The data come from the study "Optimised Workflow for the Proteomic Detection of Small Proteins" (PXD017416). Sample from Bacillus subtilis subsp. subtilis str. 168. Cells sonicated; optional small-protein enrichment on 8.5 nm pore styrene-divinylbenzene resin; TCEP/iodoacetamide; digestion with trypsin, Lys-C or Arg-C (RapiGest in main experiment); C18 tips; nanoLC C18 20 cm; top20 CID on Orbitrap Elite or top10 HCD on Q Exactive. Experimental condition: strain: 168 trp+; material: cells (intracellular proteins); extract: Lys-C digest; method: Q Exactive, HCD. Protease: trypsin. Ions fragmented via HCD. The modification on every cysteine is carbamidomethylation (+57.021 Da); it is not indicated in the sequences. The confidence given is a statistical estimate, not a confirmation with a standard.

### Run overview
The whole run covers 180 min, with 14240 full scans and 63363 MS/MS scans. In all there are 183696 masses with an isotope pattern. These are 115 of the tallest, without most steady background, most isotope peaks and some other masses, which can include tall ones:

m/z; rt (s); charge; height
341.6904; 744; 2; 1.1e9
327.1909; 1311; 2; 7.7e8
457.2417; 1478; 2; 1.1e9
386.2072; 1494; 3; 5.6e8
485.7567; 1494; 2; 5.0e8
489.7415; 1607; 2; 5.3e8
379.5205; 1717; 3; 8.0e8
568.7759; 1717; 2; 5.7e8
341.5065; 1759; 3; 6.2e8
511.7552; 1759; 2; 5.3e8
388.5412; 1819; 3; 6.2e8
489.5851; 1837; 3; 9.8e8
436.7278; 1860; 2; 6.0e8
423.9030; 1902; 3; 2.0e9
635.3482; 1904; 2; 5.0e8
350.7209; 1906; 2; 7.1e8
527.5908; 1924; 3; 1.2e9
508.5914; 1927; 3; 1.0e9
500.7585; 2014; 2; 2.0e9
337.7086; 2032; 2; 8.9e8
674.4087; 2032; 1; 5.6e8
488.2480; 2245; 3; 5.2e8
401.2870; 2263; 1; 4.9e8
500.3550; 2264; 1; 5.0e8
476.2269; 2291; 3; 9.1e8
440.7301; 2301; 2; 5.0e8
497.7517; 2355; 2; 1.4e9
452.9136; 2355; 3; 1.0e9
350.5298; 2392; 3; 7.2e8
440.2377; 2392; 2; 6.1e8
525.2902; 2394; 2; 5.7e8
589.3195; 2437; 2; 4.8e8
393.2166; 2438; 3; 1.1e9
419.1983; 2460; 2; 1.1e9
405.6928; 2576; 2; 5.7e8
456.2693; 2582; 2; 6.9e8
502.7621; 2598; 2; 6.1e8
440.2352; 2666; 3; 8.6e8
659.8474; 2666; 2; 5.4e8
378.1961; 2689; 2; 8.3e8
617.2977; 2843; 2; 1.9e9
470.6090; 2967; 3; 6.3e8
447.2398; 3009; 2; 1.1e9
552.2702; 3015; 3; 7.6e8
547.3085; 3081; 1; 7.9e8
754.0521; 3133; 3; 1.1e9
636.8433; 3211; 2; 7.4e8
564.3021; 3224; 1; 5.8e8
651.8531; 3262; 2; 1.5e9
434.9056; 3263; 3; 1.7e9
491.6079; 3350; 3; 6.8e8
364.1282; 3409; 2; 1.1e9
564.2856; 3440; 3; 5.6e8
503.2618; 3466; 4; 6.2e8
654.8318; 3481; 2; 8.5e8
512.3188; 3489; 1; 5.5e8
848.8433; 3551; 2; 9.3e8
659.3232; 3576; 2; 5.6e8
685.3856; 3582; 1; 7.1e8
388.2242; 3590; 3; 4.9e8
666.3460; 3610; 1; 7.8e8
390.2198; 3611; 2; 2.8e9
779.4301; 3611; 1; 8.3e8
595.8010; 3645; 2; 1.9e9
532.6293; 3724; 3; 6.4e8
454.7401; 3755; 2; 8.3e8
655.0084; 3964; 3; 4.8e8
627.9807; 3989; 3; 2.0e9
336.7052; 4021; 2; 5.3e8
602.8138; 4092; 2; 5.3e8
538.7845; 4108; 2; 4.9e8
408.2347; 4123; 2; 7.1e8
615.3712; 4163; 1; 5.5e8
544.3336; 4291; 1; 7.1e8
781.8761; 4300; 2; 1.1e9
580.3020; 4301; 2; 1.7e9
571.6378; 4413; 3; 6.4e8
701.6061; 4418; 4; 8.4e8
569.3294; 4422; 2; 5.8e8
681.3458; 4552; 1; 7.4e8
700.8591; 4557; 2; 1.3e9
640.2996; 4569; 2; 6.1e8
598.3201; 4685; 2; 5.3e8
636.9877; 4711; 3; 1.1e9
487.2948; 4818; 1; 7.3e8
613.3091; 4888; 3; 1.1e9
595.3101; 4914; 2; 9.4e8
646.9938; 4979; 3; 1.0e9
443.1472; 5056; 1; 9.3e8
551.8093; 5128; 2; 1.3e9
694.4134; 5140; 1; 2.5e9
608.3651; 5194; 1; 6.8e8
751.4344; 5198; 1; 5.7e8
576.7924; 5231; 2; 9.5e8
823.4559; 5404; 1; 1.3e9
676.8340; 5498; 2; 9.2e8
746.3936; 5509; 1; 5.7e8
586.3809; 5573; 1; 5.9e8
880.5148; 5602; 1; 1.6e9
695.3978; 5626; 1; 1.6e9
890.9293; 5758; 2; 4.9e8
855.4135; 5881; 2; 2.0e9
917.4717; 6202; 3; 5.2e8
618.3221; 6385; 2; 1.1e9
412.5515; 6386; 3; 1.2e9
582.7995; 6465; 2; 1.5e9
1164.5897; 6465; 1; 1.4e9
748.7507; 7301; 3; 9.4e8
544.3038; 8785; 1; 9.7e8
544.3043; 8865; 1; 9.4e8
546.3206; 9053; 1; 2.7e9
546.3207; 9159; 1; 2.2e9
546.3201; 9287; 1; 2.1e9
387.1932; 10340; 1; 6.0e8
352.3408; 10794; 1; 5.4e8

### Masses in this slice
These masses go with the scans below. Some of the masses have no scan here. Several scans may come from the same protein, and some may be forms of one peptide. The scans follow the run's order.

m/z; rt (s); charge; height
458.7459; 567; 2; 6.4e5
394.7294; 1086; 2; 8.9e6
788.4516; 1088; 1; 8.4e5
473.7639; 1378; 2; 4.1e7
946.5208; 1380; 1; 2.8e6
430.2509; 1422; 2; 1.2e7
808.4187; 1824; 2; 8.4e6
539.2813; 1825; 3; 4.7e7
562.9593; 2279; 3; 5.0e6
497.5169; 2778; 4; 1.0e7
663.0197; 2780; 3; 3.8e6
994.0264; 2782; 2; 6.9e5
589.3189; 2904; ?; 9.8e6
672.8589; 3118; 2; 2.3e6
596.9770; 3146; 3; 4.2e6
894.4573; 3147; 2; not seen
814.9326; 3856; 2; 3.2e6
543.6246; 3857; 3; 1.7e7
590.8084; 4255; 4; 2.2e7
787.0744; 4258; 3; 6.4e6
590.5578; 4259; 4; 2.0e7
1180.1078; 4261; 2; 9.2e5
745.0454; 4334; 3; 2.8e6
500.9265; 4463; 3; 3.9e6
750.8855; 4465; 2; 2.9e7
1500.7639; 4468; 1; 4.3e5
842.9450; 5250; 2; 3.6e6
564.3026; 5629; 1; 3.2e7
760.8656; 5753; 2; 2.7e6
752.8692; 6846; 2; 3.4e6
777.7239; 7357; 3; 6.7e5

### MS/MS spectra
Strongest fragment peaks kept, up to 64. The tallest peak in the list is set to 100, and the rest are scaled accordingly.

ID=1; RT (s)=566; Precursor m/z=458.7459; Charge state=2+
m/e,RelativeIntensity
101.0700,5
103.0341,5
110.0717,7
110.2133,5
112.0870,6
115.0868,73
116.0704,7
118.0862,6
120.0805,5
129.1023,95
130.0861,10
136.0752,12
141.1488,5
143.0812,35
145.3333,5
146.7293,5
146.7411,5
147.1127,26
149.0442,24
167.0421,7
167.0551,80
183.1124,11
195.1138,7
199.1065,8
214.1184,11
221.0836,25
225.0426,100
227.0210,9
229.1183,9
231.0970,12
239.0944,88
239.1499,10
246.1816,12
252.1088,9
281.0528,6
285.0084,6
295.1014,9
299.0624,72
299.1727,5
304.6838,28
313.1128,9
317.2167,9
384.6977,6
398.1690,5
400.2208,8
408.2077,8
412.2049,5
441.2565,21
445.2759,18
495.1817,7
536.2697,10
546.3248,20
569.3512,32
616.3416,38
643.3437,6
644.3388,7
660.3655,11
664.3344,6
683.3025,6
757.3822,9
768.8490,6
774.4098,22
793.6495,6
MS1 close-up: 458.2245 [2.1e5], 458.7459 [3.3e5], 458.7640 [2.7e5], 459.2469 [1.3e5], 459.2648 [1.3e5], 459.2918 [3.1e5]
Labelled peaks: 147.1127 is y(1), 246.1816 is y(2), 317.2167 is y(3), 445.2759 is y(5), 546.3248 is y(6), 660.3655 is y(7), 774.4098 is y(8), 143.0812 is b(2), 129.1023 is y(1)-H2O, 130.0861 is y(1)-NH3, 643.3437 is y(7)-NH3, 757.3822 is y(8)-NH3, 115.0868 is a(2), 299.1727 is internal-GAAV
Top candidate: AANNTGAAVK [99%]
Protein: Small ribosomal subunit protein uS7 (rpsG, P21469)

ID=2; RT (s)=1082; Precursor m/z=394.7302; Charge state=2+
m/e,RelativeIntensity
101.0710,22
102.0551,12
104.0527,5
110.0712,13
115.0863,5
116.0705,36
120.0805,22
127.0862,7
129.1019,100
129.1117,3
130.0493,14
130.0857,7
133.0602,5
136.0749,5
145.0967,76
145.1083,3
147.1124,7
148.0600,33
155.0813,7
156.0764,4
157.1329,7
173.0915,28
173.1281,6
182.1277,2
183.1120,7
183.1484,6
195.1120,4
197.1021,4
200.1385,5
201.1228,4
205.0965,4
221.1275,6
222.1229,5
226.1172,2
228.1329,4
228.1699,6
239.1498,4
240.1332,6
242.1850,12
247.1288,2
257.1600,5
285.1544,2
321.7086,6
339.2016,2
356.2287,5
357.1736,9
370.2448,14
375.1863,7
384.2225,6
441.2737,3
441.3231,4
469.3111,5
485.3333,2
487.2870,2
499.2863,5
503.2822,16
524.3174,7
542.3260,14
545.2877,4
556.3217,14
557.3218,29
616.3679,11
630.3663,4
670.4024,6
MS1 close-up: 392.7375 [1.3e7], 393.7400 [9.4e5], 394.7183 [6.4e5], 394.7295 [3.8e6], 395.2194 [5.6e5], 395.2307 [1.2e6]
Labelled peaks: 148.0600 is y(1), 247.1288 is y(2), 375.1863 is y(3), 503.2822 is y(4), 616.3679 is y(5), 173.0915 is b(2), 542.3260 is b(5), 130.0493 is y(1)-H2O, 357.1736 is y(3)-H2O, 155.0813 is b(2)-H2O, 524.3174 is b(5)-H2O, 145.0967 is a(2), 356.2287 is internal-KQV, 370.2448 is internal-IKQ, 469.3111 is internal-IKQV, 101.0710 is immonium Q, 102.0551 is immonium E
Top candidate: TAIKQVE [99%]
Protein: Small ribosomal subunit protein bS20 (rpsT, P21477)

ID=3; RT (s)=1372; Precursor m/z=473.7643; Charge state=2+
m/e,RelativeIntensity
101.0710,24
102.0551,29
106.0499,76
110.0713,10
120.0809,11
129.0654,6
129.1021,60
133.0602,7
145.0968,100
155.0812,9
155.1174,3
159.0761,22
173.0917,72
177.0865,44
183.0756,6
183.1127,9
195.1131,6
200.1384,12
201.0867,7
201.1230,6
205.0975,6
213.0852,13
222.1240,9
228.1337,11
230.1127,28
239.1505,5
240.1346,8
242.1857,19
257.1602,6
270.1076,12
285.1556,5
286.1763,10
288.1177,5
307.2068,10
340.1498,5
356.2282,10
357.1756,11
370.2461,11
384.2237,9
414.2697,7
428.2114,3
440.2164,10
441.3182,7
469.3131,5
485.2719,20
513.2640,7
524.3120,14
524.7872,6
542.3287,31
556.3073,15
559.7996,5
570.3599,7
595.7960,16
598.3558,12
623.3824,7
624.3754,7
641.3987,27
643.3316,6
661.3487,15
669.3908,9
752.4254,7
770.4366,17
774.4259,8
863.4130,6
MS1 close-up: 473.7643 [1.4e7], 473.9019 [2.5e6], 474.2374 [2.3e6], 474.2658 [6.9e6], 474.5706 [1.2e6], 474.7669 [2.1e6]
Compared with scan 2, this peptide measures about 158.07 Da heavier. Recurring here: that scan's b(2) and b(5). Shifted by that mass: scan 2's y(4) to 661.3487 (y(6) here), y(5) to 774.4259 (y(7) here).
Labelled peaks: 106.0499 is y(1), 177.0865 is y(2), 661.3487 is y(6), 774.4259 is y(7), 173.0917 is b(2), 286.1763 is b(3), 414.2697 is b(4), 542.3287 is b(5), 641.3987 is b(6), 770.4366 is b(7), 159.0761 is y(2)-H2O, 288.1177 is y(3)-H2O, 643.3316 is y(6)-H2O, 155.0812 is b(2)-H2O, 524.3120 is b(5)-H2O, 623.3824 is b(6)-H2O, 624.3754 is b(6)-NH3, 752.4254 is b(7)-H2O, 145.0968 is a(2), 183.0756 is internal-EA-H2O, 200.1384 is internal-QV-CO, 201.0867 is internal-EA, 228.1337 is internal-QV, 242.1857 is internal-IK, 257.1602 is internal-KQ, 356.2282 is internal-KQV, 357.1756 is internal-QVE, 370.2461 is internal-IKQ, 428.2114 is internal-QVEA, 469.3131 is internal-IKQV, 485.2719 is internal-KQVE, 101.0710 is immonium Q, 102.0551 is immonium E
Top candidate: TAIKQVEAS [99%]
Protein: Small ribosomal subunit protein bS20 (rpsT, P21477)

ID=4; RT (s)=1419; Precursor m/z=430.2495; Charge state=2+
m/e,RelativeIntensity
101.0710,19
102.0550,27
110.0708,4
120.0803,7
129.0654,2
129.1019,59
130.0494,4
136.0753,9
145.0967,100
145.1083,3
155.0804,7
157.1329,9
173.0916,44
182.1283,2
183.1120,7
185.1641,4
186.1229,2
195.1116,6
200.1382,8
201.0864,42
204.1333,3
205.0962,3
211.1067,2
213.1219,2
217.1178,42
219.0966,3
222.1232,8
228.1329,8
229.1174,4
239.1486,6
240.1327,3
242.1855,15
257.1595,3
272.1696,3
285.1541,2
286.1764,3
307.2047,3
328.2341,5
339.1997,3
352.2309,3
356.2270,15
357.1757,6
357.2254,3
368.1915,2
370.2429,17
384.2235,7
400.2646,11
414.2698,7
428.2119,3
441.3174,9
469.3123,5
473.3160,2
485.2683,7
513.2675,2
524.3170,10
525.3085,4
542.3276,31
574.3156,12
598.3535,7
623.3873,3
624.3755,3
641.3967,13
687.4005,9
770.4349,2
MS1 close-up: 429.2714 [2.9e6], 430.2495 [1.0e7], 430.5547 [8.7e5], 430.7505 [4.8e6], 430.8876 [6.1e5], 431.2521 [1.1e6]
Compared with scan 2, the neutral mass is about 71.04 Da heavier. Recurring here: that scan's b(2) and b(5). Shifted by that mass: that scan's y(1) to 219.0966 (y(2) here), y(4) to 574.3156 (y(5) here), y(5) to 687.4005 (y(6) here).
Labelled peaks: 219.0966 is y(2), 574.3156 is y(5), 687.4005 is y(6), 173.0916 is b(2), 286.1764 is b(3), 414.2698 is b(4), 542.3276 is b(5), 641.3967 is b(6), 770.4349 is b(7), 201.0864 is y(2)-H2O, 428.2119 is y(4)-H2O, 155.0804 is b(2)-H2O, 524.3170 is b(5)-H2O, 623.3873 is b(6)-H2O, 624.3755 is b(6)-NH3, 145.0967 is a(2), 200.1382 is internal-QV-CO, 211.1067 is internal-VE-H2O, 228.1329 is internal-QV, 229.1174 is internal-VE, 242.1855 is internal-IK, 257.1595 is internal-KQ, 356.2270 is internal-KQV, 357.1757 is internal-QVE, 370.2429 is internal-IKQ, 469.3123 is internal-IKQV, 485.2683 is internal-KQVE, 101.0710 is immonium Q, 102.0550 is immonium E
Top candidate: TAIKQVEA [99%]
Protein: Small ribosomal subunit protein bS20 (rpsT, P21477)

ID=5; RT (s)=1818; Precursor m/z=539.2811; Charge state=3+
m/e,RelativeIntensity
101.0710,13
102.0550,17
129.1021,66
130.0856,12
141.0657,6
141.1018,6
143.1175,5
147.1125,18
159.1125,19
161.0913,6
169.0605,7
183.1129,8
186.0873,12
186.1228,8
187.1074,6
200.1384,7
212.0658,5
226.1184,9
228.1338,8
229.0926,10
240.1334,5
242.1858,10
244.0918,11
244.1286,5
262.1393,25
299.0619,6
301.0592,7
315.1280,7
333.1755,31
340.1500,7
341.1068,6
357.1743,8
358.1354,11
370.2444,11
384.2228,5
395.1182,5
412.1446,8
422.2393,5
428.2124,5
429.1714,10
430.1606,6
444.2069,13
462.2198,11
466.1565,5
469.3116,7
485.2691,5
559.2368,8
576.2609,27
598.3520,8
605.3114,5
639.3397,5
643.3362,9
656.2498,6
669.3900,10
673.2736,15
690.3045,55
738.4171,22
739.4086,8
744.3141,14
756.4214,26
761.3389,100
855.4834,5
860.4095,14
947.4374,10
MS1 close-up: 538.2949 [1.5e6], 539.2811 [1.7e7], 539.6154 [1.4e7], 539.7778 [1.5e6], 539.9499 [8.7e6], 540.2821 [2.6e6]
Labelled peaks: 147.1125 is y(1), 262.1393 is y(2), 333.1755 is y(3), 462.2198 is y(4), 576.2609 is y(5), 690.3045 is y(6), 761.3389 is y(7), 860.4095 is y(8), 947.4374 is y(9), 242.1858 is b(2), 370.2444 is b(3), 469.3116 is b(4), 598.3520 is b(5), 669.3900 is b(6), 756.4214 is b(7), 855.4834 is b(8), 129.1021 is y(1)-H2O, 130.0856 is y(1)-NH3, 244.1286 is y(2)-H2O, 444.2069 is y(4)-H2O, 559.2368 is y(5)-NH3, 673.2736 is y(6)-NH3, 744.3141 is y(7)-NH3, 738.4171 is b(7)-H2O, 159.1125 is internal-SV-CO, 186.0873 is internal-AN, 187.1074 is internal-SV, 200.1384 is internal-QV-CO, 228.1338 is internal-QV, 229.0926 is internal-NN, 244.0918 is internal-NE, 315.1280 is internal-NEA, 357.1743 is internal-QVE, 358.1354 is internal-NNE, 428.2124 is internal-QVEA, 429.1714 is internal-ANNE, 485.2691 is internal-KQVE, 101.0710 is immonium Q, 102.0550 is immonium E
Top candidate: IKQVEASVANNEADK [99%]
Protein: Small ribosomal subunit protein bS20 (rpsT, P21477)

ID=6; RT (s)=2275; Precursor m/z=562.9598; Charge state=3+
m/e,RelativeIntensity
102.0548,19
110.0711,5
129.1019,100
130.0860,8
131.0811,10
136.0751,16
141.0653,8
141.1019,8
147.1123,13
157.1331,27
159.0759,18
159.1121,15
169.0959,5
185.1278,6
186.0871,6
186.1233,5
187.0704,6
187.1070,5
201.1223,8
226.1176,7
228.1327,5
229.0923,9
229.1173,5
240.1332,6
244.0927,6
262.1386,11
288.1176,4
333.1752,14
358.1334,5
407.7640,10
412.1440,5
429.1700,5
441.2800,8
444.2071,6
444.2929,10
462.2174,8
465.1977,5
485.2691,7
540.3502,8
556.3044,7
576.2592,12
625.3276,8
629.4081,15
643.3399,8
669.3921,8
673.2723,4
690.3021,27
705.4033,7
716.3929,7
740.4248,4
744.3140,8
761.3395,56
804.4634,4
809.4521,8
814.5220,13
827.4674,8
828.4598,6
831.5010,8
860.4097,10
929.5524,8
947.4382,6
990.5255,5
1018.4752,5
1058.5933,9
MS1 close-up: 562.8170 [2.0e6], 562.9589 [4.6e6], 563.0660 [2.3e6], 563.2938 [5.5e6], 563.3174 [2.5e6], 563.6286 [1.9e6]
Relative to scan 5, the neutral mass is about 71.04 Da heavier. The peaks in common include scan 5's y(2), y(3), y(4), y(5), y(6), y(7), y(8) and y(9). Shifted by that mass: scan 5's b(3) to 441.2800 (b(4) here), b(4) to 540.3502 (b(5) here), b(5) to 669.3921 (b(6) here), b(6) to 740.4248 (b(7) here).
Labelled peaks: 147.1123 is y(1), 262.1386 is y(2), 333.1752 is y(3), 462.2174 is y(4), 576.2592 is y(5), 690.3021 is y(6), 761.3395 is y(7), 860.4097 is y(8), 947.4382 is y(9), 1018.4752 is y(10), 185.1278 is b(2), 441.2800 is b(4), 540.3502 is b(5), 669.3921 is b(6), 740.4248 is b(7), 556.3044 is b(11)²⁺, 129.1019 is y(1)-H2O, 130.0860 is y(1)-NH3, 444.2071 is y(4)-H2O, 673.2723 is y(6)-NH3, 744.3140 is y(7)-NH3, 809.4521 is b(8)-H2O, 157.1331 is a(2), 288.1176 is internal-EAS, 358.1334 is internal-NNE, 429.1700 is internal-ANNE, 485.2691 is internal-KQVE, 102.0548 is immonium E
Top candidate: AIKQVEASVANNEADK [99%]
Protein: Small ribosomal subunit protein bS20 (rpsT, P21477)

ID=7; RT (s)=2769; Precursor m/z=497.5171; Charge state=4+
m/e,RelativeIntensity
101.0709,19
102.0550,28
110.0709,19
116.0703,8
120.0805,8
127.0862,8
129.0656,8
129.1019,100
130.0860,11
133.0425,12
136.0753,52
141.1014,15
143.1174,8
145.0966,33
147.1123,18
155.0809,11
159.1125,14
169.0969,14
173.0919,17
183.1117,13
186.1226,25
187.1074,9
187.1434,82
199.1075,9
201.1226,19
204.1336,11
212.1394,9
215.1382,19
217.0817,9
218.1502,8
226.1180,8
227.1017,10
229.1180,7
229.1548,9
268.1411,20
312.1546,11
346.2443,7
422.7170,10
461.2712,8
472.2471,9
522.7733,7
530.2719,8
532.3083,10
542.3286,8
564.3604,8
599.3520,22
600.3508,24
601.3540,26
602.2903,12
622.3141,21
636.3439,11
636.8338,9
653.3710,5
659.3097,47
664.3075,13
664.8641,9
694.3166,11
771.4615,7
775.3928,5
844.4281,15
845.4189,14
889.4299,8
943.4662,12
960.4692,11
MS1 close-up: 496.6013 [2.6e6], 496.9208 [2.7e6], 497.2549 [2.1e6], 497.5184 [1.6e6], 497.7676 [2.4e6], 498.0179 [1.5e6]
Labelled peaks: 147.1123 is y(1), 218.1502 is y(2), 346.2443 is y(3), 461.2712 is y(4), 532.3083 is y(5), 775.3928 is y(7), 889.4299 is y(8), 960.4692 is y(9), 530.2719 is y(10)²⁺, 173.0919 is b(2), 542.3286 is b(5), 129.1019 is y(1)-H2O, 130.0860 is y(1)-NH3, 201.1226 is y(2)-NH3, 155.0809 is b(2)-H2O, 145.0966 is a(2), 101.0709 is immonium Q, 102.0550 is immonium E
Top candidate: TAIKQVEASVANNEADKAK [99%]
Protein: Small ribosomal subunit protein bS20 (rpsT, P21477)

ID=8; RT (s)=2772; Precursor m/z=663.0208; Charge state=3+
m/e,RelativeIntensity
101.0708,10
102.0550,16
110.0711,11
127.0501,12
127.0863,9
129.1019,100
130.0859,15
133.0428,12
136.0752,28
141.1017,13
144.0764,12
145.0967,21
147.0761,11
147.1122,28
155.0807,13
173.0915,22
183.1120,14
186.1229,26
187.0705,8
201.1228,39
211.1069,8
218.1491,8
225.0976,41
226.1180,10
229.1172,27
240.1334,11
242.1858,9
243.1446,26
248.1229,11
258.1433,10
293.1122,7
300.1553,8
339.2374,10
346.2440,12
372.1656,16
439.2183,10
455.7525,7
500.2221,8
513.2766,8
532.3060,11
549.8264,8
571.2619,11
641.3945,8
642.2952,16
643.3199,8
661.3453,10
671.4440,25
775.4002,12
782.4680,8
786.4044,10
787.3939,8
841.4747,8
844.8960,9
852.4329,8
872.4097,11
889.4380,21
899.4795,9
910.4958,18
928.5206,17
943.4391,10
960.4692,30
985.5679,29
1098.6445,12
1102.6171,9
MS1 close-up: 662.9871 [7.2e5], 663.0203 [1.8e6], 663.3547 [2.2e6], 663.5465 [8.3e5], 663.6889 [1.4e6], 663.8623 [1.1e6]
Same neutral mass as scan 7, at another charge and at about the same time. Recurring here: that scan's b(2), y(1), y(2), y(3), y(5), y(7), y(8) and y(9).
Labelled peaks: 147.1122 is y(1), 218.1491 is y(2), 346.2440 is y(3), 532.3060 is y(5), 661.3453 is y(6), 775.4002 is y(7), 889.4380 is y(8), 960.4692 is y(9), 787.3939 is y(15)²⁺, 173.0915 is b(2), 641.3945 is b(6), 841.4747 is b(8), 129.1019 is y(1)-H2O, 130.0859 is y(1)-NH3, 201.1228 is y(2)-NH3, 258.1433 is y(5)-NH3²⁺, 872.4097 is y(8)-NH3, 943.4391 is y(9)-NH3, 155.0807 is b(2)-H2O, 910.4958 is b(9)-H2O, 455.7525 is b(9)-H2O²⁺, 145.0967 is a(2), 300.1553 is internal-VEA, 101.0708 is immonium Q, 102.0550 is immonium E
Top candidate: TAIKQVEASVANNEADKAK [99%]
Protein: Small ribosomal subunit protein bS20 (rpsT, P21477)

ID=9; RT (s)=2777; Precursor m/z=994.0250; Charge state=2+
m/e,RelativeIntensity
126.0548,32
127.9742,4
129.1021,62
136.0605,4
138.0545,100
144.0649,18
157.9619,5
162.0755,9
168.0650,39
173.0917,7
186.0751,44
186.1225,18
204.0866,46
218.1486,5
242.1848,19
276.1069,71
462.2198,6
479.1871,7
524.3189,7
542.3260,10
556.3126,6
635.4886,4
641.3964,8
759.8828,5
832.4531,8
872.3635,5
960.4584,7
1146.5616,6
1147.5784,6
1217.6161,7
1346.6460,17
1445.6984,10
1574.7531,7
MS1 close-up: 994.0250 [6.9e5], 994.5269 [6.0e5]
Same neutral mass as scan 7, at another charge and at about the same time. Shared peaks include scan 7's b(2), b(5), y(2) and y(9).
Labelled peaks: 218.1486 is y(2), 960.4584 is y(9), 1146.5616 is y(11), 1217.6161 is y(12), 1346.6460 is y(13), 1445.6984 is y(14), 173.0917 is b(2), 542.3260 is b(5), 641.3964 is b(6), 129.1021 is y(1)-H2O, 524.3189 is b(5)-H2O
Top candidate: TAIKQVEASVANNEADKAK [90%]
Protein: Small ribosomal subunit protein bS20 (rpsT, P21477)

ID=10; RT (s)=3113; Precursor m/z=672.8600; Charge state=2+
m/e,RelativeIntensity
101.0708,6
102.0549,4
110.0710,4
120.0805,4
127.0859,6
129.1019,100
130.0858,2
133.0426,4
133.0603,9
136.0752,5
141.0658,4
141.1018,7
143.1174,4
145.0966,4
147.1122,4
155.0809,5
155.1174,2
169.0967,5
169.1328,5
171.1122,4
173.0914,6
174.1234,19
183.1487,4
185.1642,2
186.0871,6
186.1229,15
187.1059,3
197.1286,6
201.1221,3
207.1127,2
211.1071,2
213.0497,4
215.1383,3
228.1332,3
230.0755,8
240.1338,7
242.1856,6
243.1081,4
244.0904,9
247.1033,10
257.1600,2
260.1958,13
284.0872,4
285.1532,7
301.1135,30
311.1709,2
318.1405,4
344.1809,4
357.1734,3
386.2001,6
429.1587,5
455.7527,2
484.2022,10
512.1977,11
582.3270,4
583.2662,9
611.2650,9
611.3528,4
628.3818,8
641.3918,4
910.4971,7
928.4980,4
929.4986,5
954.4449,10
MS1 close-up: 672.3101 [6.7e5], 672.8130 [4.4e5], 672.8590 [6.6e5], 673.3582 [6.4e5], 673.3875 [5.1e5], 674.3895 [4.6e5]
Relative to scan 7, this peptide measures about 642.33 Da lighter. The peaks in common include scan 7's b(2). Shifted by that mass: that scan's y(7) to 133.0603 (y(1) here), y(8) to 247.1033 (y(2) here), y(9) to 318.1405 (y(3) here).
Labelled peaks: 133.0603 is y(1), 247.1033 is y(2), 318.1405 is y(3), 173.0914 is b(2), 641.3918 is b(6), 928.4980 is b(9), 230.0755 is y(2)-NH3, 301.1135 is y(3)-NH3, 155.0809 is b(2)-H2O, 910.4971 is b(9)-H2O, 455.7527 is b(9)-H2O²⁺, 145.0966 is a(2), 101.0708 is immonium Q, 102.0549 is immonium E, 929.4986 is b(9) M+1
Top candidate: TAIKQVEASVANN [99%]
Protein: Small ribosomal subunit protein bS20 (rpsT, P21477)

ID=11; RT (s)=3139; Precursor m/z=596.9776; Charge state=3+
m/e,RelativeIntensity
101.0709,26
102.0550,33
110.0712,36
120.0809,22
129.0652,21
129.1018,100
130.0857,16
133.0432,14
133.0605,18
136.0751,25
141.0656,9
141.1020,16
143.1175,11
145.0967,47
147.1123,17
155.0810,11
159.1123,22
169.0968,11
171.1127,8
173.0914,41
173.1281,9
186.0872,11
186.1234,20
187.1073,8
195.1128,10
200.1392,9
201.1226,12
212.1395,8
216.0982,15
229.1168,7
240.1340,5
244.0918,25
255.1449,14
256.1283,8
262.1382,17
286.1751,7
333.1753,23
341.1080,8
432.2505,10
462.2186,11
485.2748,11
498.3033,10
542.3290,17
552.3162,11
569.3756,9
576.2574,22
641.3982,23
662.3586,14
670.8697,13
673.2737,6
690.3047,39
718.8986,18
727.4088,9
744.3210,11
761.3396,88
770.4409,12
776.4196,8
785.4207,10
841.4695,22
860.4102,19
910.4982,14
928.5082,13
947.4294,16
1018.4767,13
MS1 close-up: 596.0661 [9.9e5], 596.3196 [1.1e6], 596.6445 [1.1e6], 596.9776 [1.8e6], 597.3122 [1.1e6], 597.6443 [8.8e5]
Labelled peaks: 147.1123 is y(1), 262.1382 is y(2), 333.1753 is y(3), 462.2186 is y(4), 576.2574 is y(5), 690.3047 is y(6), 761.3396 is y(7), 860.4102 is y(8), 947.4294 is y(9), 1018.4767 is y(10), 173.0914 is b(2), 286.1751 is b(3), 542.3290 is b(5), 641.3982 is b(6), 770.4409 is b(7), 841.4695 is b(8), 928.5082 is b(9), 129.1018 is y(1)-H2O, 130.0857 is y(1)-NH3, 673.2737 is y(6)-NH3, 744.3210 is y(7)-NH3, 155.0810 is b(2)-H2O, 910.4982 is b(9)-H2O, 145.0967 is a(2), 143.1175 is internal-VA-CO, 159.1123 is internal-SV-CO, 169.0968 is internal-SV-H2O, 171.1127 is internal-VA, 186.0872 is internal-AN, 187.1073 is internal-SV, 201.1226 is internal-VE-CO, 216.0982 is internal-NE-CO, 229.1168 is internal-VE, 244.0918 is internal-NE, 101.0709 is immonium Q, 102.0550 is immonium E
Top candidate: TAIKQVEASVANNEADK at M+1 [99%]
Protein: Small ribosomal subunit protein bS20 (rpsT, P21477)

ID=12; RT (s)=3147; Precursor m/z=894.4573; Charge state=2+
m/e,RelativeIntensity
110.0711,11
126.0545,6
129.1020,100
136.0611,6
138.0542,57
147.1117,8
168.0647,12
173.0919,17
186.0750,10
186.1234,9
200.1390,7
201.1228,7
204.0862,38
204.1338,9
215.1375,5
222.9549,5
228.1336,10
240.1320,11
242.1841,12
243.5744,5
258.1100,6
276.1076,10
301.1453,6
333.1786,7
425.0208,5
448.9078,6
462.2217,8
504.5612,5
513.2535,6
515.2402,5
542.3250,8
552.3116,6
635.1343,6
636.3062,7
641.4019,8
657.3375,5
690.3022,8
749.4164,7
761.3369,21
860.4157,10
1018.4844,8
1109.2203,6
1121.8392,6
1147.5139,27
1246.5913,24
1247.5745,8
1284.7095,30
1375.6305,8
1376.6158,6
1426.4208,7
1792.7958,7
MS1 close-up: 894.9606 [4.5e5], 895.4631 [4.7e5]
Relative to scan 6, this peptide measures about 101.04 Da heavier. Shared peaks include scan 6's y(1), y(3), y(4), y(6), y(7), y(8) and y(10). Shifted by that mass: that scan's b(4) to 542.3250 (b(5) here), b(5) to 641.4019 (b(6) here).
Labelled peaks: 147.1117 is y(1), 333.1786 is y(3), 462.2217 is y(4), 690.3022 is y(6), 761.3369 is y(7), 860.4157 is y(8), 1018.4844 is y(10), 1147.5139 is y(11), 1246.5913 is y(12), 173.0919 is b(2), 542.3250 is b(5), 641.4019 is b(6), 129.1020 is y(1)-H2O
Top candidate: TAIKQVEASVANNEADK [99%]
Protein: Small ribosomal subunit protein bS20 (rpsT, P21477)

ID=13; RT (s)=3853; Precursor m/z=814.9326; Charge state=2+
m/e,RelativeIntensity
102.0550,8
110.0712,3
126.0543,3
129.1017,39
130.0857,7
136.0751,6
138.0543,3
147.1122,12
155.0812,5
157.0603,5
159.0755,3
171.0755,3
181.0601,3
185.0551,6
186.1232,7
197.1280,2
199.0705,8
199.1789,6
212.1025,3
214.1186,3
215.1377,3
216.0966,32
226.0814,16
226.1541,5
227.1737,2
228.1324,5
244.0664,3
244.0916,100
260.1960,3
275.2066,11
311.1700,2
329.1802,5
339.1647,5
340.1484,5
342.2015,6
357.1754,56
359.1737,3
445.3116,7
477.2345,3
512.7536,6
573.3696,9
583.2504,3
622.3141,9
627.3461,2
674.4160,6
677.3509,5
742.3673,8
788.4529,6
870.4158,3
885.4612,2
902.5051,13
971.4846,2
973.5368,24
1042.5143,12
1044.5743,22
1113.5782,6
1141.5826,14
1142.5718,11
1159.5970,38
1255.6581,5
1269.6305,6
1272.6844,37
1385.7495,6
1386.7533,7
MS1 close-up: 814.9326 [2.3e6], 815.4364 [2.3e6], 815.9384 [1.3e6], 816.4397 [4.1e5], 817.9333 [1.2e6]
Labelled peaks: 147.1122 is y(1), 275.2066 is y(2), 445.3116 is y(4), 573.3696 is y(6), 674.4160 is y(7), 788.4529 is y(8), 902.5051 is y(9), 973.5368 is y(10), 1044.5743 is y(11), 1159.5970 is y(12), 1272.6844 is y(13), 244.0916 is b(2), 357.1754 is b(3), 129.1017 is y(1)-H2O, 130.0857 is y(1)-NH3, 1141.5826 is y(12)-H2O, 1142.5718 is y(12)-NH3, 1255.6581 is y(13)-NH3, 226.0814 is b(2)-H2O, 339.1647 is b(3)-H2O, 340.1484 is b(3)-NH3, 216.0966 is a(2), 329.1802 is a(3), 159.0755 is internal-TG, 199.1789 is internal-IL-CO, 227.1737 is internal-IL, 342.2015 is internal-ILD, 102.0550 is immonium E
Top candidate: NEILDAANNTGAAVKK [99%]
Protein: Small ribosomal subunit protein uS7 (rpsG, P21469)

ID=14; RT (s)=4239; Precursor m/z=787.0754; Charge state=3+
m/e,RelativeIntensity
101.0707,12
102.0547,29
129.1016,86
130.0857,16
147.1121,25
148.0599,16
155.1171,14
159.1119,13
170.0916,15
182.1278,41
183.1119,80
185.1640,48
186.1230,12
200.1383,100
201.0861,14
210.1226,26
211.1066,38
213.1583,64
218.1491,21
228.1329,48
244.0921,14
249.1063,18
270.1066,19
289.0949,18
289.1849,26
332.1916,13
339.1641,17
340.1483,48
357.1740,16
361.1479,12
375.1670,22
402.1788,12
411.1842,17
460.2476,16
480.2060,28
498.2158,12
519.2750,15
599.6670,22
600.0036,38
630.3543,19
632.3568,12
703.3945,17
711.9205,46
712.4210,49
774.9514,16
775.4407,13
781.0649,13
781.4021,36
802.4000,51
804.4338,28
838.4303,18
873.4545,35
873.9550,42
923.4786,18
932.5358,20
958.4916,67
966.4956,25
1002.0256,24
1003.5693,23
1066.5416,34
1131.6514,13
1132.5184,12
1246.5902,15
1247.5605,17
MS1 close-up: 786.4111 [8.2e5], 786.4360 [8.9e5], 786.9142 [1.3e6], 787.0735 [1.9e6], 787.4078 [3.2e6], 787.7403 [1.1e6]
Labelled peaks: 147.1121 is y(1), 218.1491 is y(2), 289.1849 is y(3), 519.2750 is y(5), 632.3568 is y(6), 703.3945 is y(7), 804.4338 is y(8), 932.5358 is y(9), 1003.5693 is y(10), 1131.6514 is y(11), 873.4545 is y(17)²⁺, 966.4956 is y(19)²⁺, 1002.0256 is y(20)²⁺, 1066.5416 is y(21)²⁺, 228.1329 is b(2), 357.1740 is b(3), 129.1016 is y(1)-H2O, 130.0857 is y(1)-NH3, 210.1226 is b(2)-H2O, 211.1066 is b(2)-NH3, 339.1641 is b(3)-H2O, 340.1483 is b(3)-NH3, 411.1842 is b(4)-NH3, 498.2158 is b(5)-NH3, 101.0707 is a(1), 200.1383 is a(2), 781.0649 is parent-H2O³⁺, 781.4021 is parent-NH3³⁺, 201.0861 is internal-EA, 244.0921 is internal-NE, 102.0547 is immonium E, 873.9550 is y(17)²⁺ M+1
Top candidate: QVEASVANNEADKAKTALTEAAK [99%]
Protein: Small ribosomal subunit protein bS20 (rpsT, P21477)

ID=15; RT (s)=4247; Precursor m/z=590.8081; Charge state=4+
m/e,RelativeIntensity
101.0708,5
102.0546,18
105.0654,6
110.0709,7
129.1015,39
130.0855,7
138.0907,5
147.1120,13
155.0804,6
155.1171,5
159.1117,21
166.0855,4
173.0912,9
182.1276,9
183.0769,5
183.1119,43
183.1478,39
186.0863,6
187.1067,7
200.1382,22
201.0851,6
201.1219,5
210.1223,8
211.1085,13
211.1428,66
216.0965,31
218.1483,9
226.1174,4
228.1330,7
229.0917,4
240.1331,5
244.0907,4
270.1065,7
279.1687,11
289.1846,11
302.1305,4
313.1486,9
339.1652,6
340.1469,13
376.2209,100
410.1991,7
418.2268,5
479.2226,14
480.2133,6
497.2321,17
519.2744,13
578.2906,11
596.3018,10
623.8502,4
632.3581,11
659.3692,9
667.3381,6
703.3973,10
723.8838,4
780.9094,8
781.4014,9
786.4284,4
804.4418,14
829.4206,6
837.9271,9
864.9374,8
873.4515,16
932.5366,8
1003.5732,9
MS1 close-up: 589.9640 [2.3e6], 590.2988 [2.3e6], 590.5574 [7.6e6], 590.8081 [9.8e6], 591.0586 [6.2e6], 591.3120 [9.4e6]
Labelled peaks: 147.1120 is y(1), 218.1483 is y(2), 289.1846 is y(3), 418.2268 is y(4), 519.2744 is y(5), 632.3581 is y(6), 703.3973 is y(7), 804.4418 is y(8), 932.5366 is y(9), 1003.5732 is y(10), 623.8502 is y(12)²⁺, 659.3692 is y(13)²⁺, 723.8838 is y(14)²⁺, 780.9094 is y(15)²⁺, 837.9271 is y(16)²⁺, 873.4515 is y(17)²⁺, 228.1330 is b(2), 129.1015 is y(1)-H2O, 130.0855 is y(1)-NH3, 201.1219 is y(2)-NH3, 786.4284 is y(8)-H2O, 829.4206 is y(16)-NH3²⁺, 864.9374 is y(17)-NH3²⁺, 210.1223 is b(2)-H2O, 211.1085 is b(2)-NH3, 339.1652 is b(3)-H2O, 340.1469 is b(3)-NH3, 410.1991 is b(4)-H2O, 497.2321 is b(5)-H2O, 596.3018 is b(6)-H2O, 667.3381 is b(7)-H2O, 101.0708 is a(1), 200.1382 is a(2), 302.1305 is internal-TEA, 102.0546 is immonium E
Top candidate: QVEASVANNEADKAKTALTEAAK at M+1 [99%]
Protein: Small ribosomal subunit protein bS20 (rpsT, P21477)

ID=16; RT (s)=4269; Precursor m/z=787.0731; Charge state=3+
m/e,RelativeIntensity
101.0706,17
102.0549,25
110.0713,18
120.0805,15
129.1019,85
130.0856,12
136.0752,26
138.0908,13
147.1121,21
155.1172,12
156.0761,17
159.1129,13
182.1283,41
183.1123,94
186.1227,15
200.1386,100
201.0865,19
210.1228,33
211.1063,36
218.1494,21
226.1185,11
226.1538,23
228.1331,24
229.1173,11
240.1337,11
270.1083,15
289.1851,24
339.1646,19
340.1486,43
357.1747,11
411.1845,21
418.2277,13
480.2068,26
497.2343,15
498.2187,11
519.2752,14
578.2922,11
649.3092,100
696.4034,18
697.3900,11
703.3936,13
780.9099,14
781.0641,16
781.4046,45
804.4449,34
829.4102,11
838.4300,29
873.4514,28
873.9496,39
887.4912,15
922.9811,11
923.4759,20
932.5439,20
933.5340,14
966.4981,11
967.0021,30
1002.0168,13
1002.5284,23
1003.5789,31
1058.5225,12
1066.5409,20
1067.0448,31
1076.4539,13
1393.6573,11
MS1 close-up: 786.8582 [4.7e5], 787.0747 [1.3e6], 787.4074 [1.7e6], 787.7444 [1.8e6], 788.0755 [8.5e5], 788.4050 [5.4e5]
The same precursor as scan 14. The peaks in common include scan 14's y(7), y(8), y(9), y(10), y(17)²⁺, y(19)²⁺, y(20)²⁺ and y(21)²⁺.
Labelled peaks: 147.1121 is y(1), 218.1494 is y(2), 289.1851 is y(3), 418.2277 is y(4), 519.2752 is y(5), 703.3936 is y(7), 804.4449 is y(8), 932.5439 is y(9), 1003.5789 is y(10), 780.9099 is y(15)²⁺, 873.4514 is y(17)²⁺, 922.9811 is y(18)²⁺, 966.4981 is y(19)²⁺, 1002.0168 is y(20)²⁺, 1066.5409 is y(21)²⁺, 228.1331 is b(2), 357.1747 is b(3), 129.1019 is y(1)-H2O, 130.0856 is y(1)-NH3, 829.4102 is y(16)-NH3²⁺, 210.1228 is b(2)-H2O, 211.1063 is b(2)-NH3, 339.1646 is b(3)-H2O, 340.1486 is b(3)-NH3, 411.1845 is b(4)-NH3, 497.2343 is b(5)-H2O, 498.2187 is b(5)-NH3, 101.0706 is a(1), 200.1386 is a(2), 781.0641 is parent-H2O³⁺, 781.4046 is parent-NH3³⁺, 201.0865 is internal-EA, 229.1173 is internal-VE, 102.0549 is immonium E, 873.9496 is y(17)²⁺ M+1, 923.4759 is y(18)²⁺ M+1, 1067.0448 is y(21)²⁺ M+1
Top candidate: QVEASVANNEADKAKTALTEAAK [99%]
Protein: Small ribosomal subunit protein bS20 (rpsT, P21477)

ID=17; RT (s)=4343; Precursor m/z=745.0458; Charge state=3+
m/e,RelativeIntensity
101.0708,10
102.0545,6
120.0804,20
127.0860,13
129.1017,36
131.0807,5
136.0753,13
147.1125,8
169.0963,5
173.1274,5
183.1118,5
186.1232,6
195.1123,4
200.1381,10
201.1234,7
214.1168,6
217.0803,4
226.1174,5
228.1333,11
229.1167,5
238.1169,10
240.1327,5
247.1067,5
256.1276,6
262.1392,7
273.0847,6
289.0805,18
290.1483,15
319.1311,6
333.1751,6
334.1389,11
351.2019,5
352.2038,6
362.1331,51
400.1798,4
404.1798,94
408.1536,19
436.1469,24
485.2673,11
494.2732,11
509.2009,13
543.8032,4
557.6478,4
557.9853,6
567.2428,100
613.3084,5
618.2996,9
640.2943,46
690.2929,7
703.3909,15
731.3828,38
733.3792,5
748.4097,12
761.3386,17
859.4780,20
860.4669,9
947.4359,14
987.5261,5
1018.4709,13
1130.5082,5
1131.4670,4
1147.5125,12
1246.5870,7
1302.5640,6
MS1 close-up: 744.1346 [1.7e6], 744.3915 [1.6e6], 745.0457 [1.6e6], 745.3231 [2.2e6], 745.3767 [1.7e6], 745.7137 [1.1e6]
Relative to scan 12, the neutral mass is about 445.22 Da heavier. The peaks in common include that scan's y(1), y(3), y(6), y(7), y(10), y(11) and y(12). Moved by the same mass: that scan's b(2) to 618.2996 (b(6) here), b(5) to 987.5261 (b(9) here).
Labelled peaks: 147.1125 is y(1), 262.1392 is y(2), 333.1751 is y(3), 690.2929 is y(6), 761.3386 is y(7), 947.4359 is y(9), 1018.4709 is y(10), 1147.5125 is y(11), 1246.5870 is y(12), 618.2996 is b(6), 731.3828 is b(7), 859.4780 is b(8), 987.5261 is b(9), 494.2732 is b(9)²⁺, 543.8032 is b(10)²⁺, 129.1017 is y(1)-H2O, 1130.5082 is y(11)-NH3, 485.2673 is b(9)-H2O²⁺, 131.0807 is a(2), 703.3909 is a(7), 101.0708 is immonium Q, 102.0545 is immonium E
Top candidate: SAMRTAIKQVEASVANNEADK [99%]
Protein: Small ribosomal subunit protein bS20 (rpsT, P21477)

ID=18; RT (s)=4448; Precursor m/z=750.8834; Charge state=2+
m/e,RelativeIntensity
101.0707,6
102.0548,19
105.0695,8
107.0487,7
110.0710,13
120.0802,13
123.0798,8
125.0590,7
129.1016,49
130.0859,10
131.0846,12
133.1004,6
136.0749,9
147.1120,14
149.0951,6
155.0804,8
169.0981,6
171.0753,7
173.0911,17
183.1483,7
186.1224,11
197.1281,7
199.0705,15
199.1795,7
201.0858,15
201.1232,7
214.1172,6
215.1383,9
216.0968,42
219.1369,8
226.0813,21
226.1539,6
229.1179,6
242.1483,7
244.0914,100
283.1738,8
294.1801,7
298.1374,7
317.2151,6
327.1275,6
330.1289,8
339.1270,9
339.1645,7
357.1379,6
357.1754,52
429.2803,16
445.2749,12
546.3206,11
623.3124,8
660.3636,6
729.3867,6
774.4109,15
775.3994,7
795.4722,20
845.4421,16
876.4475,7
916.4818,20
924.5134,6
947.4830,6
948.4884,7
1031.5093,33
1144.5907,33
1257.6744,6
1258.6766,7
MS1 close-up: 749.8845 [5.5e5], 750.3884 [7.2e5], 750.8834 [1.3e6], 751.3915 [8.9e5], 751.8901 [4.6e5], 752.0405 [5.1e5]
Relative to scan 13, this peptide measures about 128.10 Da lighter. Recurring here: that scan's b(2), b(3) and y(1). Moved by the same mass: scan 13's y(4) to 317.2151 (y(3) here), y(6) to 445.2749 (y(5) here), y(7) to 546.3206 (y(6) here), y(8) to 660.3636 (y(7) here), y(9) to 774.4109 (y(8) here).
Labelled peaks: 147.1120 is y(1), 317.2151 is y(3), 445.2749 is y(5), 546.3206 is y(6), 660.3636 is y(7), 774.4109 is y(8), 845.4421 is y(9), 916.4818 is y(10), 1031.5093 is y(11), 1144.5907 is y(12), 1257.6744 is y(13), 244.0914 is b(2), 357.1754 is b(3), 129.1016 is y(1)-H2O, 130.0859 is y(1)-NH3, 226.0813 is b(2)-H2O, 339.1645 is b(3)-H2O, 216.0968 is a(2), 201.1232 is internal-LD-CO, 229.1179 is internal-LD, 242.1483 is internal-AAV, 102.0548 is immonium E, 1258.6766 is y(13) M+1
Top candidate: NEILDAANNTGAAVK [99%]
Protein: Small ribosomal subunit protein uS7 (rpsG, P21469)

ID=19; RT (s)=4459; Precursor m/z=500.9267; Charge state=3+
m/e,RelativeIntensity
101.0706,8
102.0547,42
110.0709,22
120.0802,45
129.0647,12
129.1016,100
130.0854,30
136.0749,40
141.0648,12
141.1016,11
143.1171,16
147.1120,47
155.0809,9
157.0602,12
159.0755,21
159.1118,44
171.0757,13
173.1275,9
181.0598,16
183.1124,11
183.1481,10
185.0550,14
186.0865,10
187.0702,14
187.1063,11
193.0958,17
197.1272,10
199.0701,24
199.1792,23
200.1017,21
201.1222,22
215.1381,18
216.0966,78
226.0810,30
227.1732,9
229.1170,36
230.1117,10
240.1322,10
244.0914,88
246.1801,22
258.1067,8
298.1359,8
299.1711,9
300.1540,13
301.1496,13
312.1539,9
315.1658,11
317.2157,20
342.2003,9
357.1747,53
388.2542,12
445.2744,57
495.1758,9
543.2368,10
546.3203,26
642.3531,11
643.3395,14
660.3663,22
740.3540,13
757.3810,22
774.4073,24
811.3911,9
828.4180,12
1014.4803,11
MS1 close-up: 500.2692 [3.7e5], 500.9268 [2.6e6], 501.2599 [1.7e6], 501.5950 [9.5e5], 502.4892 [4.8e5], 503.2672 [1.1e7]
Same neutral mass as scan 18, in a different charge state and at about the same time. Recurring here: scan 18's b(2), b(3), y(1), y(3), y(5), y(6), y(7) and y(8).
Labelled peaks: 147.1120 is y(1), 246.1801 is y(2), 317.2157 is y(3), 159.1118 is y(3)²⁺, 388.2542 is y(4), 445.2744 is y(5), 546.3203 is y(6), 660.3663 is y(7), 774.4073 is y(8), 244.0914 is b(2), 357.1747 is b(3), 129.1016 is y(1)-H2O, 130.0854 is y(1)-NH3, 642.3531 is y(7)-H2O, 643.3395 is y(7)-NH3, 757.3810 is y(8)-NH3, 828.4180 is y(9)-NH3, 1014.4803 is y(11)-NH3, 226.0810 is b(2)-H2O, 216.0966 is a(2), 101.0706 is internal-GA-CO, 129.0647 is internal-GA, 141.0648 is internal-TG-H2O, 159.0755 is internal-TG, 186.0865 is internal-AN, 187.0702 is internal-DA, 199.1792 is internal-IL-CO, 200.1017 is internal-GAA, 201.1222 is internal-LD-CO, 227.1732 is internal-IL, 229.1170 is internal-LD, 230.1117 is internal-TGA, 258.1067 is internal-DAA, 299.1711 is internal-GAAV, 300.1540 is internal-LDA, 301.1496 is internal-TGAA, 342.2003 is internal-ILD, 102.0547 is immonium E
Top candidate: NEILDAANNTGAAVK [99%]
Protein: Small ribosomal subunit protein uS7 (rpsG, P21469)

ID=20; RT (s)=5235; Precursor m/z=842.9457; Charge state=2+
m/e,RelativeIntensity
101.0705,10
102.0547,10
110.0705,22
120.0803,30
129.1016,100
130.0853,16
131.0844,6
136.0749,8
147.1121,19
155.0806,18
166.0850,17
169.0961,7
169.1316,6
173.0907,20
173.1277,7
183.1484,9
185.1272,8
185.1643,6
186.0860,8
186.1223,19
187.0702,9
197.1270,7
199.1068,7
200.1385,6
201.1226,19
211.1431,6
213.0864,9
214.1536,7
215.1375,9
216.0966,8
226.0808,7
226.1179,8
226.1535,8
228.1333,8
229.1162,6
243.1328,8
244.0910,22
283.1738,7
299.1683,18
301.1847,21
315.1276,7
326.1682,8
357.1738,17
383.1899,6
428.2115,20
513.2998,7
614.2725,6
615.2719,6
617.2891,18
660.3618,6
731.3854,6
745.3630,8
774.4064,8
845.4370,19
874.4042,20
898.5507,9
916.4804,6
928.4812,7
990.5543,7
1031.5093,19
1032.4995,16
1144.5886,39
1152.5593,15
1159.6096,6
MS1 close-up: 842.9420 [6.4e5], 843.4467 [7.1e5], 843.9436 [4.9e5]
Compared with scan 19, the neutral mass is about 184.12 Da heavier. The peaks in common include that scan's y(1), y(7) and y(8). Moved by the same mass: scan 19's b(2) to 428.2115 (b(4) here).
Labelled peaks: 147.1121 is y(1), 660.3618 is y(7), 774.4064 is y(8), 845.4370 is y(9), 916.4804 is y(10), 1031.5093 is y(11), 1144.5886 is y(12), 185.1272 is b(2), 299.1683 is b(3), 428.2115 is b(4), 129.1016 is y(1)-H2O, 130.0853 is y(1)-NH3, 315.1276 is internal-ANE, 357.1738 is internal-NEI, 102.0547 is immonium E
Top candidate: LANEILDAANNTGAAVK [99%]
Protein: Small ribosomal subunit protein uS7 (rpsG, P21469)

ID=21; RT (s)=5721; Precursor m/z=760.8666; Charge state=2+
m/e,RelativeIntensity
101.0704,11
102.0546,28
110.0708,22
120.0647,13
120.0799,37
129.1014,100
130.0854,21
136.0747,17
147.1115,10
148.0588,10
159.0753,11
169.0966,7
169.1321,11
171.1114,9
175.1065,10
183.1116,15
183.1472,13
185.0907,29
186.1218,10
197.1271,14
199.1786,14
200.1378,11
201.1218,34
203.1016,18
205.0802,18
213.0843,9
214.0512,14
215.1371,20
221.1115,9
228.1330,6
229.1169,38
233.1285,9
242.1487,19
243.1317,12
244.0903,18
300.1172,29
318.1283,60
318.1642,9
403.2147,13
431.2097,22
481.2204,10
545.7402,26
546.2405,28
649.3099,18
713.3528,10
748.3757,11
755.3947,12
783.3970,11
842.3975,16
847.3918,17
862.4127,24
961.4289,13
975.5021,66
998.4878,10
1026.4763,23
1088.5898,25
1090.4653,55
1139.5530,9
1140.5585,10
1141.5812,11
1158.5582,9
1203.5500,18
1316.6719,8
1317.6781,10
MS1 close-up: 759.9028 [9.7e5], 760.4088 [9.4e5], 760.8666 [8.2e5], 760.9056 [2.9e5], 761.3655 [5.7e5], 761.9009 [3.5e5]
Labelled peaks: 205.0802 is y(2), 318.1642 is y(3), 847.3918 is b(7), 961.4289 is b(8), 481.2204 is b(8)²⁺, 1090.4653 is b(9), 545.7402 is b(9)²⁺, 1203.5500 is b(10), 185.0907 is b(2)-CH4SO, 783.3970 is b(7)-CH4SO, 1026.4763 is b(9)-CH4SO, 1139.5530 is b(10)-CH4SO, 102.0546 is immonium E, 546.2405 is b(9)²⁺ M+1, 1140.5585 is b(10)-CH4SO M+1
Top candidate: TM[+15.9949]EERLANEILDA [70%]
Protein: Small ribosomal subunit protein uS7 (rpsG, P21469), if the peptide is right

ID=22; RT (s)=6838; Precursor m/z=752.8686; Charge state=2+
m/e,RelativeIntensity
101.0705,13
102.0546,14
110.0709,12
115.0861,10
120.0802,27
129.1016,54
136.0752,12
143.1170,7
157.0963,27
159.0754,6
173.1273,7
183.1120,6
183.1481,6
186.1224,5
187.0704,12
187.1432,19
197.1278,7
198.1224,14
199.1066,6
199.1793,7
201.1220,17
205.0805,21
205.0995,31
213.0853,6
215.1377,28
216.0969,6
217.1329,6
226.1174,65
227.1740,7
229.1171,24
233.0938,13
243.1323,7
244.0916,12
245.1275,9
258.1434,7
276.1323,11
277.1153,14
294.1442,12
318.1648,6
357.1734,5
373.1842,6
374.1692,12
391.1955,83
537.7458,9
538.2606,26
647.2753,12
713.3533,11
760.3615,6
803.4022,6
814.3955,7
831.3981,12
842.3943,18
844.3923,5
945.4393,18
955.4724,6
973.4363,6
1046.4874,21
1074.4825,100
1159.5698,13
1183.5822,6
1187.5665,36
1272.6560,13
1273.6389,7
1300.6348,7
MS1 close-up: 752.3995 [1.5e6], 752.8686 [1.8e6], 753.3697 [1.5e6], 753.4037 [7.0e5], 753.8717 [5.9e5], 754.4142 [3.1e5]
Labelled peaks: 205.0805 is y(2), 318.1648 is y(3), 233.0938 is b(2), 647.2753 is b(5), 760.3615 is b(6), 831.3981 is b(7), 945.4393 is b(8), 1074.4825 is b(9), 537.7458 is b(9)²⁺, 1187.5665 is b(10), 187.0704 is y(2)-H2O, 205.0995 is a(2), 803.4022 is a(7), 1046.4874 is a(9), 1159.5698 is a(10), 357.1734 is internal-NEI, 102.0546 is immonium E
Top candidate: TMEERLANEILDA [99%]
Protein: Small ribosomal subunit protein uS7 (rpsG, P21469)

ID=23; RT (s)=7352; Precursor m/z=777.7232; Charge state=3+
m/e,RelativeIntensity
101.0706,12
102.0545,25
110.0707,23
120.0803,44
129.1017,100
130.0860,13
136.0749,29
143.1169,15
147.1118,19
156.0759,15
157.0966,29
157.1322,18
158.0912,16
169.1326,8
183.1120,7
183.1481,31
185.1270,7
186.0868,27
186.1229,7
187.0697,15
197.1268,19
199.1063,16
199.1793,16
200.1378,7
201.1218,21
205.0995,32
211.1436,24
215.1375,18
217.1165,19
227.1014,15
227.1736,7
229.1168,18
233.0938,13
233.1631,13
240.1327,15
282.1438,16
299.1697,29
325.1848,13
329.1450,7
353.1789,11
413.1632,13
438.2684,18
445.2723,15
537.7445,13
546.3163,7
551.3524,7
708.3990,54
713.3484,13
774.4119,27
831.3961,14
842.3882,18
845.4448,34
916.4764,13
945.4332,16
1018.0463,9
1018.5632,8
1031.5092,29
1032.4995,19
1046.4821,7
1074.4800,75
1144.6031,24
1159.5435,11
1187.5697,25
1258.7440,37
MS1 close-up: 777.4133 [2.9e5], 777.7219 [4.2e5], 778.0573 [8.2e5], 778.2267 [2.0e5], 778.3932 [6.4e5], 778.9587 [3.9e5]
Against scan 20, the neutral mass is about 646.27 Da heavier. The peaks in common include scan 20's y(1), y(8), y(9), y(10), y(11) and y(12). Moved by the same mass: that scan's b(2) to 831.3961 (b(7) here), b(3) to 945.4332 (b(8) here), b(4) to 1074.4800 (b(9) here).
Labelled peaks: 147.1118 is y(1), 445.2723 is y(5), 546.3163 is y(6), 774.4119 is y(8), 845.4448 is y(9), 916.4764 is y(10), 1031.5092 is y(11), 1144.6031 is y(12), 233.0938 is b(2), 831.3961 is b(7), 945.4332 is b(8), 1074.4800 is b(9), 537.7445 is b(9)²⁺, 1187.5697 is b(10), 129.1017 is y(1)-H2O, 130.0860 is y(1)-NH3, 205.0995 is a(2), 1046.4821 is a(9), 299.1697 is internal-LAN, 102.0545 is immonium E
Top candidate: TMEERLANEILDAANNTGAAVK [99%]
Protein: Small ribosomal subunit protein uS7 (rpsG, P21469)

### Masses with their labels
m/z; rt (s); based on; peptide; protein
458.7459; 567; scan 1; AANNTGAAVK; rpsG
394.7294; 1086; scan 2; TAIKQVE; rpsT
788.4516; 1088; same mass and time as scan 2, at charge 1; TAIKQVE; rpsT
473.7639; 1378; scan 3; TAIKQVEAS; rpsT
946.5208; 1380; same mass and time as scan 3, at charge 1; TAIKQVEAS; rpsT
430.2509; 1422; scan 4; TAIKQVEA; rpsT
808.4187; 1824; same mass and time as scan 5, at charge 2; IKQVEASVANNEADK; rpsT
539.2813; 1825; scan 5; IKQVEASVANNEADK; rpsT
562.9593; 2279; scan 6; AIKQVEASVANNEADK; rpsT
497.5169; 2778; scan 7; TAIKQVEASVANNEADKAK; rpsT
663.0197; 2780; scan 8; TAIKQVEASVANNEADKAK; rpsT
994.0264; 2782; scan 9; TAIKQVEASVANNEADKAK; rpsT
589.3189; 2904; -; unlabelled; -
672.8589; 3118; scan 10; TAIKQVEASVANN; rpsT
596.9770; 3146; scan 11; TAIKQVEASVANNEADK at M+1; rpsT
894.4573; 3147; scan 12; TAIKQVEASVANNEADK; rpsT
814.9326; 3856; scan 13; NEILDAANNTGAAVKK; rpsG
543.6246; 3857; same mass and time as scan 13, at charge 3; NEILDAANNTGAAVKK; rpsG
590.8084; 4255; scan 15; QVEASVANNEADKAKTALTEAAK at M+1; rpsT
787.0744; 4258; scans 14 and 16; QVEASVANNEADKAKTALTEAAK; rpsT
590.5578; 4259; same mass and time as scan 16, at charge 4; QVEASVANNEADKAKTALTEAAK; rpsT
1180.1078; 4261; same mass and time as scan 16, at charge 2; QVEASVANNEADKAKTALTEAAK; rpsT
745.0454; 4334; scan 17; SAMRTAIKQVEASVANNEADK; rpsT
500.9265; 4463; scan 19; NEILDAANNTGAAVK; rpsG
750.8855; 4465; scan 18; NEILDAANNTGAAVK; rpsG
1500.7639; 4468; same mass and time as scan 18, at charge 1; NEILDAANNTGAAVK; rpsG
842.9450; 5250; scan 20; LANEILDAANNTGAAVK; rpsG
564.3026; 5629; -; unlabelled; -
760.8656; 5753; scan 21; TM[+15.9949]EERLANEILDA (uncertain); rpsG, if the peptide is right
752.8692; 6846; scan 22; TMEERLANEILDA; rpsG
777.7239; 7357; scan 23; TMEERLANEILDAANNTGAAVK; rpsG

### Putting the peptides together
- Scans 1, 13, 18, 19, 20, 22 and 23: 6 peptides of Small ribosomal subunit protein uS7 (rpsG, P21469). These scans cover residues 115-137 of its 156 residues. Scan 21 may belong here too.
- Scans 2, 3, 4, 5, 6, 7, 8, 9, 10, 11, 12, 14, 15, 16 and 17: 10 peptides of Small ribosomal subunit protein bS20 (rpsT, P21477). These scans cover residues 26-56 of its 88 residues.